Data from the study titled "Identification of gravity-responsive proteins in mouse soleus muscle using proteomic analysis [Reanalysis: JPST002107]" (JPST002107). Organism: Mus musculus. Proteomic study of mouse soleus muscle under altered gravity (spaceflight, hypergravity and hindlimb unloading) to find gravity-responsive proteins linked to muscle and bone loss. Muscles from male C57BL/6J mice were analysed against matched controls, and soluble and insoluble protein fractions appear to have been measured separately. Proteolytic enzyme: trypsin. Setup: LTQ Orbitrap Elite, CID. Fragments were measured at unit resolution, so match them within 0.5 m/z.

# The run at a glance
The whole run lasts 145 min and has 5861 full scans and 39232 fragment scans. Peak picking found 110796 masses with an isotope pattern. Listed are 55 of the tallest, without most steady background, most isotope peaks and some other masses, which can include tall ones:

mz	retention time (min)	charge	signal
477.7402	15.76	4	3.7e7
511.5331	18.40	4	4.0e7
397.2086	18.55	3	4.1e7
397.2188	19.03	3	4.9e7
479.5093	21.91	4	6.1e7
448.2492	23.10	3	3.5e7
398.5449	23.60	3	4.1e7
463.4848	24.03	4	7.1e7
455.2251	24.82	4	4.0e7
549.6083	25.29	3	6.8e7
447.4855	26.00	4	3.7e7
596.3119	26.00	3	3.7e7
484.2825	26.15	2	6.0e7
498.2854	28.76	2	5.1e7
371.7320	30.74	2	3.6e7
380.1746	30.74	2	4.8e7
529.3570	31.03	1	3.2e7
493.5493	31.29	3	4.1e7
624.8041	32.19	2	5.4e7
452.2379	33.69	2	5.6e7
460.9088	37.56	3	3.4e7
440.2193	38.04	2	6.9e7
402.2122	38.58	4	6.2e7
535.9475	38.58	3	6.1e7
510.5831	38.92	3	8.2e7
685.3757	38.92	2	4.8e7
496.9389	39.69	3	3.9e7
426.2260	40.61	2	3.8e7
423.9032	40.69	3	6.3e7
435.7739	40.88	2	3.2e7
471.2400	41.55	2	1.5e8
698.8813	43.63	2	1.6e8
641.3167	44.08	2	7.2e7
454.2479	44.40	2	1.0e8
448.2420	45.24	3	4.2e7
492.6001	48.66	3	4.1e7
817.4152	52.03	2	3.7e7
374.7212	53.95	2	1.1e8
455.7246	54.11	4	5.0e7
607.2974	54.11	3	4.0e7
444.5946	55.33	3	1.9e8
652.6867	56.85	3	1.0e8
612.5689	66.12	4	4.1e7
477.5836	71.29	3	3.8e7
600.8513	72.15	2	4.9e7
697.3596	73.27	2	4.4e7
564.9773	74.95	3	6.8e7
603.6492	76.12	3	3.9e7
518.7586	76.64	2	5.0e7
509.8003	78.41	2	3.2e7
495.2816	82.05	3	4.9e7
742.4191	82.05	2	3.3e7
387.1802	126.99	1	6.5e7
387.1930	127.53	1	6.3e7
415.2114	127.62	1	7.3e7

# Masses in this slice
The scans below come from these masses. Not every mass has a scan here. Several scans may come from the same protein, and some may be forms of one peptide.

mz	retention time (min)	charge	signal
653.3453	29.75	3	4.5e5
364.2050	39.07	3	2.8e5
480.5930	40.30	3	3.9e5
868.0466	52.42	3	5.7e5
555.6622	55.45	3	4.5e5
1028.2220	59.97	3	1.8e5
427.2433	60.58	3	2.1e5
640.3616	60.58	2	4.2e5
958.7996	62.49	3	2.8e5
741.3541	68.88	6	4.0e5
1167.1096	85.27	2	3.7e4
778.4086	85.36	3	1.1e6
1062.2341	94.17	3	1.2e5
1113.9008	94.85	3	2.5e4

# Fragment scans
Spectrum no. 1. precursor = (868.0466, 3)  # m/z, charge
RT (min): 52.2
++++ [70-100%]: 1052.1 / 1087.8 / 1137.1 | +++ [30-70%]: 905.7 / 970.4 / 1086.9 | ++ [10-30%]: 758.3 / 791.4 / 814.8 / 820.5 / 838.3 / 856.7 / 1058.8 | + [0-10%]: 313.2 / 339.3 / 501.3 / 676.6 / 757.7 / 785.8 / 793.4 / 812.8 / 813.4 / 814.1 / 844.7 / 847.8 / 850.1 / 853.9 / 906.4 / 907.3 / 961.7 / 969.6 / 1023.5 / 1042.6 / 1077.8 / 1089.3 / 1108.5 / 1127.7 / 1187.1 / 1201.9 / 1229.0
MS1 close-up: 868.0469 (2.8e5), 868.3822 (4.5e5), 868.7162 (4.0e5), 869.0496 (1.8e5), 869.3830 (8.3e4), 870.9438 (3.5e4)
Best match: GSSVVAYEGQSWH(+57.02)DYC(+57.02)FHC(+57.02)KK - less likely, 15%; GSSVVAYEGQSWHDYC(+57.02)FHC(+57.02)K(+57.02)K - less likely, 5%; GSSVVAYEGQSWHDYC(+57.02)FH(+57.02)C(+57.02)KK - less likely, 5%; GSSVVAYEGQSWHD(+57.02)YC(+57.02)FHC(+57.02)KK - less likely, 5%
The site of the modification is ambiguous.
Source protein: Four and a half LIM domains protein 1 (Fhl1, P97447), if the peptide is right
Peak annotations, taking the likeliest candidate: 313.2 -> b4-H2O | 501.3 -> b6 | 758.3 -> y17+++ | 791.4 -> y18+++ | 793.4 -> b8 | 812.8 -> y11++ | 820.5 -> y19+++ | 905.7 -> y13++ | 970.4 -> y14++ | 1042.6 -> y7 | 1086.9 -> y16++

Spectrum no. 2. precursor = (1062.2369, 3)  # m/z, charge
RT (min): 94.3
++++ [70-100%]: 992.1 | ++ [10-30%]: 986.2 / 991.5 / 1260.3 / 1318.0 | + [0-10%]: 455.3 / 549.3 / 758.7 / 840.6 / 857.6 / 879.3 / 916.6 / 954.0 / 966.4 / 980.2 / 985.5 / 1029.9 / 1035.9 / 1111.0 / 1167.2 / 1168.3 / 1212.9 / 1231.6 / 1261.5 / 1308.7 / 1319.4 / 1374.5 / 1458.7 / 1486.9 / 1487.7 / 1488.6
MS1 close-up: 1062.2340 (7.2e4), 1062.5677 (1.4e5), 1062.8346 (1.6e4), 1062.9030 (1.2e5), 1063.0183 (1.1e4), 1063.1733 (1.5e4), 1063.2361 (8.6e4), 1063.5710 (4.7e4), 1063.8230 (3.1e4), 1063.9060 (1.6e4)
Best match: VIPELNGKLTGMAFRVPTPN(+0.98)VSVVDLTC(+57.02)R - about even, 40%
Source protein: Glyceraldehyde-3-phosphate dehydrogenase (Gapdh, P16858), if the peptide is right
Peak annotations: 840.6 -> y23+++ | 916.6 -> y25+++ | 991.5 -> y27+++ | 1111.0 -> y20++ | 1231.6 -> y22++ | 1260.3 -> y23++ | 1486.9 -> y27++

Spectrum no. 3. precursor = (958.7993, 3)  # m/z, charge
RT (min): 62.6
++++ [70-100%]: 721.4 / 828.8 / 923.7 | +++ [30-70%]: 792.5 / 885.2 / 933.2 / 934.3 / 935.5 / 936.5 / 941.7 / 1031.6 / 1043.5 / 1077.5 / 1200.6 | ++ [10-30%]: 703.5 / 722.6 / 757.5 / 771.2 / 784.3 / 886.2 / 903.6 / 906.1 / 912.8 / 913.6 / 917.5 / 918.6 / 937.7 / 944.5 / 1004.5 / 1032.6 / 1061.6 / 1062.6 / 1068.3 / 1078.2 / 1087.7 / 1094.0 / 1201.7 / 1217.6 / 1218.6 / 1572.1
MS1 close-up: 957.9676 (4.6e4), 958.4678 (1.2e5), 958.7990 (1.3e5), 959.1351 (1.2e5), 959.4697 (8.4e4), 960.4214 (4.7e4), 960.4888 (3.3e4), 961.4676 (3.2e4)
Best match: (+43.01)-SEAGEATTGGTTLPQAAADAPAAAPPDPAPK - less likely, 30%
Source protein: Y-box-binding protein 3 (Ybx3, Q9JKB3), if the peptide is right
Peak annotations: 703.5 -> y7-H2O | 721.4 -> y7 | 722.6 -> y7 isotope | 792.5 -> y8 | 828.8 -> y18++ | 885.2 -> y19++ | 917.5 -> y10-NH3 | 934.3 -> y10 | 1031.6 -> y11 | 1032.6 -> y11 isotope | 1043.5 -> y23++ | 1077.5 -> b24++ | 1094.0 -> y24++ | 1217.6 -> y13 | 1218.6 -> y13 isotope

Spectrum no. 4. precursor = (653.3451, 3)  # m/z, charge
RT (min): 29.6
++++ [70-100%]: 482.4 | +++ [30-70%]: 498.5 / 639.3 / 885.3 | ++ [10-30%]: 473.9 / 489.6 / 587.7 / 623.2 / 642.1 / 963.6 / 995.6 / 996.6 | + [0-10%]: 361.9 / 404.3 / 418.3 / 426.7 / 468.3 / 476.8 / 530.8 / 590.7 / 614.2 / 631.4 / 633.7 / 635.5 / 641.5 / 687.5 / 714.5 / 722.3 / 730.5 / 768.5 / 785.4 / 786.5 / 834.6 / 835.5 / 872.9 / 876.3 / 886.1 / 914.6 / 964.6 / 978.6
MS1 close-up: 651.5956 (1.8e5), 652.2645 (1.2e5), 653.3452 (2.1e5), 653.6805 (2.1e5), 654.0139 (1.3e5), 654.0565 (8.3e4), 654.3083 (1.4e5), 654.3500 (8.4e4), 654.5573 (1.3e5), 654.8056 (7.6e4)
Best match: KRQVSPSLPDAM(+15.99)LEVDR at M+1 - more likely than not, 65%
Source protein: Nesprin-4 (Syne4, Q8CII8), if the peptide is right
Peak annotations: 473.9 -> y8-H2O++ | 482.4 -> y8++ | 587.7 -> y10++ | 785.4 -> b14++ | 834.6 -> b15++

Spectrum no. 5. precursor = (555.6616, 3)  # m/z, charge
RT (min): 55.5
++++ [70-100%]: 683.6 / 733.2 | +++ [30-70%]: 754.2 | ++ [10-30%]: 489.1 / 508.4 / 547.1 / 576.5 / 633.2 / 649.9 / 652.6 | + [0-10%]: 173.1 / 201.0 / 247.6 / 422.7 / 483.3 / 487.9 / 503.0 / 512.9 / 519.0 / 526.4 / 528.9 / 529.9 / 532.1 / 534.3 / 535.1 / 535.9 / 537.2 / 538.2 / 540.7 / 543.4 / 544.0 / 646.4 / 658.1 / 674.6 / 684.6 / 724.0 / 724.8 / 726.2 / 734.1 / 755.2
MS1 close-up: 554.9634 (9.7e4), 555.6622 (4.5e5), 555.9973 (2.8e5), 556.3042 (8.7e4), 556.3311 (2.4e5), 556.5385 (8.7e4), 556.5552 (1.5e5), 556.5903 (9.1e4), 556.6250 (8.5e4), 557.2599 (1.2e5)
Best match: SLVTLDGGK(+57.02)LIHVQK - less likely, 20%; SLVTLDGGKLIH(+57.02)VQK - less likely, 15%
The site of the modification is ambiguous.
Source protein: Fatty acid-binding protein, heart (Fabp3, P11404), if the peptide is right
Peak annotations, taking the likeliest candidate: 173.1 -> a2 | 201.0 -> b2 | 489.1 -> y13+++ | 519.0 -> y9++ | 576.5 -> y10++ | 633.2 -> y11++ | 646.4 -> b12++ | 683.6 -> y12++ | 733.2 -> y13++

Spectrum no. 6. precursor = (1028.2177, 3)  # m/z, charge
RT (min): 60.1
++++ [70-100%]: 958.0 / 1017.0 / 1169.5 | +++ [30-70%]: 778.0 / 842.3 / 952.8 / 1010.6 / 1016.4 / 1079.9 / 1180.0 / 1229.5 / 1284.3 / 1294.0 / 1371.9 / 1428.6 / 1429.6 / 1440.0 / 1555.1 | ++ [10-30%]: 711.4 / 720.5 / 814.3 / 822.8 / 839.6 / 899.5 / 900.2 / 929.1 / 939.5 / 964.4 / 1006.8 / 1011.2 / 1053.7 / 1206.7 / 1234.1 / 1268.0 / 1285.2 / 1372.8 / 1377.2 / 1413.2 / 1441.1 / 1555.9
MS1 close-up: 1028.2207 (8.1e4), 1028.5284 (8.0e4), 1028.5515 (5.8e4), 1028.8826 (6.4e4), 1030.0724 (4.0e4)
Best match: QVASMTKPTTIIEKN(+0.98)GDTITIKTQSTFK - highly likely, 85%
Source protein: Fatty acid-binding protein, heart (Fabp3, P11404)
Peak annotations: 711.4 -> y6 or b20+++ | 720.5 -> y13++ | 778.0 -> y14++ | 822.8 -> b15++ or y22+++ | 839.6 -> y7 | 842.3 -> y15++ | 929.1 -> y25+++ | 952.8 -> y8 | 1006.8 -> b19-H2O++ | 1053.7 -> y9 | 1169.5 -> y21++ | 1268.0 -> y11 | 1428.6 -> y26++ | 1440.0 -> y13 | 1441.1 -> y13 isotope | 1555.1 -> y14 | 1555.9 -> y14 isotope

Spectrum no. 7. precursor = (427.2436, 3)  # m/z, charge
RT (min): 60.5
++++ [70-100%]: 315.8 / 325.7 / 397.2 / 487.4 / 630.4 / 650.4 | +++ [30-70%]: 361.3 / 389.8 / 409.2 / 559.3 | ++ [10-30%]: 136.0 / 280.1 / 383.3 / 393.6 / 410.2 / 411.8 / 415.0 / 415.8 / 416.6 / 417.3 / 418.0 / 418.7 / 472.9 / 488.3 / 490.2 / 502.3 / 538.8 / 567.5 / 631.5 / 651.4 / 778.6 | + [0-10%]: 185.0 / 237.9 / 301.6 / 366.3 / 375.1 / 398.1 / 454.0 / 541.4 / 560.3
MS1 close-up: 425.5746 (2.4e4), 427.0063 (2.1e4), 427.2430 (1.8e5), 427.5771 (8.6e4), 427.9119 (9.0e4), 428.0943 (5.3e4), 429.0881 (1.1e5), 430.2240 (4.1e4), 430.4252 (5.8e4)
Best match: RTPFGAYGGLLK - almost certain, 99%
Source protein: 3-ketoacyl-CoA thiolase, mitochondrial (Acaa2, Q8BWT1)
Peak annotations: 136.0 -> immonium Y | 280.1 -> b5++ | 315.8 -> b6++ | 325.7 -> y6++ | 361.3 -> y7++ | 389.8 -> y8++ | 397.2 -> b7++ | 487.4 -> y5 | 488.3 -> y5 isotope | 502.3 -> b4 | 559.3 -> b5 | 560.3 -> b5 isotope | 567.5 -> b11++ | 630.4 -> b6 | 631.5 -> b6 isotope | 650.4 -> y6 | 651.4 -> y6 isotope | 778.6 -> y8

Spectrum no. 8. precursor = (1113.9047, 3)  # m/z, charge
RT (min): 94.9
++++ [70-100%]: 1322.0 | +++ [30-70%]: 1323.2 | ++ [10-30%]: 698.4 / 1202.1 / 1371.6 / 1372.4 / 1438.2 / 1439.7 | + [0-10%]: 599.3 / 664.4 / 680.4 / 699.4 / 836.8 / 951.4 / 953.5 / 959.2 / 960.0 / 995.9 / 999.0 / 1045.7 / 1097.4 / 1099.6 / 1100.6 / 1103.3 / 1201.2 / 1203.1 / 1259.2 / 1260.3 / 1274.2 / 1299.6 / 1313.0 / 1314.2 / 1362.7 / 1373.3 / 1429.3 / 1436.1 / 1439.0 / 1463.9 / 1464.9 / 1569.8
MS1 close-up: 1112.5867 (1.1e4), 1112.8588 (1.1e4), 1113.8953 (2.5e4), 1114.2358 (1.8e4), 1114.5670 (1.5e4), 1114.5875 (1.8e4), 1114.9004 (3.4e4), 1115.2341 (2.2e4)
Best match: AALSAGKVPPETIDSVIVGNVMQSSSDAAYLAR plus a sodium ion in place of a proton (+21.982 Da), site not determined - about even, 40%
Source protein: 3-ketoacyl-CoA thiolase, mitochondrial (Acaa2, Q8BWT1), if the peptide is right
Peak annotations: 599.3 -> b7 | 664.4 -> y6 | 680.4 -> b8-H2O | 698.4 -> b8 | 699.4 -> b8 isotope | 953.5 -> y9 | 1299.6 -> y12 | 1313.0 -> y25-H2O++ or y25-NH3++ | 1322.0 -> y25++ | 1371.6 -> y26++ | 1463.9 -> y28++ | 1569.8 -> y15

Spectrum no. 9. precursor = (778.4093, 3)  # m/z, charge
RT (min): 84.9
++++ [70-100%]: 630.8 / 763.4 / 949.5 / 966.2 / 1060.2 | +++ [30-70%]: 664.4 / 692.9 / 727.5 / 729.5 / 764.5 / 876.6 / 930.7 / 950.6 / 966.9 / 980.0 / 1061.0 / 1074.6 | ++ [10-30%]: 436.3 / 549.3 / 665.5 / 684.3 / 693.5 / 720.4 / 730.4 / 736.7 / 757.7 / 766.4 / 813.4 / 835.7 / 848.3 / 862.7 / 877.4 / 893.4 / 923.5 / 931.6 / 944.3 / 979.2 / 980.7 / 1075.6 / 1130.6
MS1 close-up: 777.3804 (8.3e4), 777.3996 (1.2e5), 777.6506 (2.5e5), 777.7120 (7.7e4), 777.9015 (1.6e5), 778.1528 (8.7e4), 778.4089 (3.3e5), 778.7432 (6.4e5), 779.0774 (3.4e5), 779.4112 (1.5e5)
Best match: LTGMAFRVPTPNVSVVDLTC(+57.02)R - almost certain, 99%
Source protein: Glyceraldehyde-3-phosphate dehydrogenase (Gapdh, P16858) (or a close relative)
Peak annotations: 436.3 -> y3 | 549.3 -> y4 | 630.8 -> y11++ | 664.4 -> y5 | 665.5 -> y5 isotope | 692.9 -> b13++ | 720.4 -> y13-H2O++ | 727.5 -> b14-H2O++ | 729.5 -> y13++ | 736.7 -> b14++ | 763.4 -> y6 | 764.5 -> y6 isotope | 835.7 -> b16++ | 876.6 -> b8 | 877.4 -> b8 isotope | 893.4 -> b17++ | 930.7 -> y16++ | 949.5 -> y8 | 966.2 -> y17++ | 1060.2 -> y19++ | 1074.6 -> b10 | 1075.6 -> b10 isotope

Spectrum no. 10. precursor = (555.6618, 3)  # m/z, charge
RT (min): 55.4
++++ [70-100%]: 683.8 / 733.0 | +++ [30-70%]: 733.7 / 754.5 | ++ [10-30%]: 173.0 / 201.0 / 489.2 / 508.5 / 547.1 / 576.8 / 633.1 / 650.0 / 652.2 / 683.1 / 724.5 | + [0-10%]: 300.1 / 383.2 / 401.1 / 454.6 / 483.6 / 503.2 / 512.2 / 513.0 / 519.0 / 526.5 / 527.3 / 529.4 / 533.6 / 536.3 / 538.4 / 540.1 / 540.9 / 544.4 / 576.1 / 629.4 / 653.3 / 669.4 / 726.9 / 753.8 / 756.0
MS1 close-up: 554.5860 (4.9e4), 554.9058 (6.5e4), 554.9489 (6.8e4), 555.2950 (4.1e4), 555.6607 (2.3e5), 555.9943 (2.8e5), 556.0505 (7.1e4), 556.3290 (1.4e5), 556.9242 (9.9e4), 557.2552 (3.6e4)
Best match: SLVTLDGGK(+57.02)LIHVQK - less likely, 20%; SLVTLDGGKLIH(+57.02)VQK - less likely, 15%
The site of the modification is ambiguous.
Source protein: Fatty acid-binding protein, heart (Fabp3, P11404), if the peptide is right
Peak annotations, taking the likeliest candidate: 173.0 -> a2 | 201.0 -> b2 | 300.1 -> b3 | 383.2 -> b4-H2O | 401.1 -> b4 | 489.2 -> y13+++ | 519.0 -> y9++ | 576.8 -> y10++ | 629.4 -> b6 | 633.1 -> y11++ | 683.8 -> y12++ | 733.0 -> y13++

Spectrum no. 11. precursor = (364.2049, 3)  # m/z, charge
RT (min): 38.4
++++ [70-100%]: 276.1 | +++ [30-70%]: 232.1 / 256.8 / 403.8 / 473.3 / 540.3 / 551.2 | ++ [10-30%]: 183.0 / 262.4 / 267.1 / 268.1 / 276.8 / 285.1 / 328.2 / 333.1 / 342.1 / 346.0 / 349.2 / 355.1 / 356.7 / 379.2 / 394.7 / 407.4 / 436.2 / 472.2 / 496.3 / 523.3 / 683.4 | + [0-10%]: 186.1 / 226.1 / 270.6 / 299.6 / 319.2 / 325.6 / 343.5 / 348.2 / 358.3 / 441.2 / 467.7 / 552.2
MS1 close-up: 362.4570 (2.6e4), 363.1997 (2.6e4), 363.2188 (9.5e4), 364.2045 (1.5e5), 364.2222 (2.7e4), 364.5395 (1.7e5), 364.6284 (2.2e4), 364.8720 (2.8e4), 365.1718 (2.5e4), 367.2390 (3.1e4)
Best match: VK(+58.01)VGVNGFGR - more likely than not, 70%
Source protein: Glyceraldehyde-3-phosphate dehydrogenase (Gapdh, P16858), if the peptide is right
Peak annotations: 232.1 -> y2 | 268.1 -> b2-H2O | 276.1 -> y5++ | 319.2 -> b6-H2O++ | 328.2 -> b6++ | 356.7 -> b7++ | 358.3 -> parent-H2O+++ | 379.2 -> y3 | 436.2 -> y4 | 496.3 -> y9++ | 523.3 -> b5-H2O

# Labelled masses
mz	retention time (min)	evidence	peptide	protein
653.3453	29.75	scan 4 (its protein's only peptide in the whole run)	KRQVSPSLPDAM(+15.99)LEVDR at M+1 (uncertain)	Syne4, if the peptide is right (rests on one peptide)
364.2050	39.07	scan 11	VK(+58.01)VGVNGFGR (uncertain)	Gapdh, if the peptide is right
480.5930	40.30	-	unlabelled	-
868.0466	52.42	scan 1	GSSVVAYEGQSWH(+57.02)DYC(+57.02)FHC(+57.02)KK (only a guess)	Fhl1, if the peptide is right
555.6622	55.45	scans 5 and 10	SLVTLDGGK(+57.02)LIHVQK (only a guess)	Fabp3, if the peptide is right
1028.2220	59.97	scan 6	QVASMTKPTTIIEKN(+0.98)GDTITIKTQSTFK	Fabp3
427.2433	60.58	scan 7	RTPFGAYGGLLK	Acaa2
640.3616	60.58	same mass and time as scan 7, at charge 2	RTPFGAYGGLLK	Acaa2
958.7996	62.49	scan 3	(+43.01)-SEAGEATTGGTTLPQAAADAPAAAPPDPAPK (only a guess)	Ybx3, if the peptide is right
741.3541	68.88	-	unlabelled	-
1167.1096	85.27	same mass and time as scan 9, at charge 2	LTGMAFRVPTPNVSVVDLTC(+57.02)R	Gapdh (or a close relative)
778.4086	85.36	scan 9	LTGMAFRVPTPNVSVVDLTC(+57.02)R	Gapdh (or a close relative)
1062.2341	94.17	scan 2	VIPELNGKLTGMAFRVPTPN(+0.98)VSVVDLTC(+57.02)R (only a guess)	Gapdh, if the peptide is right
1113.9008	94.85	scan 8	AALSAGKVPPETIDSVIVGNVMQSSSDAAYLAR and a sodium ion in place of a proton (+21.982 Da), position not fixed by the fragments (only a guess)	Acaa2, if the peptide is right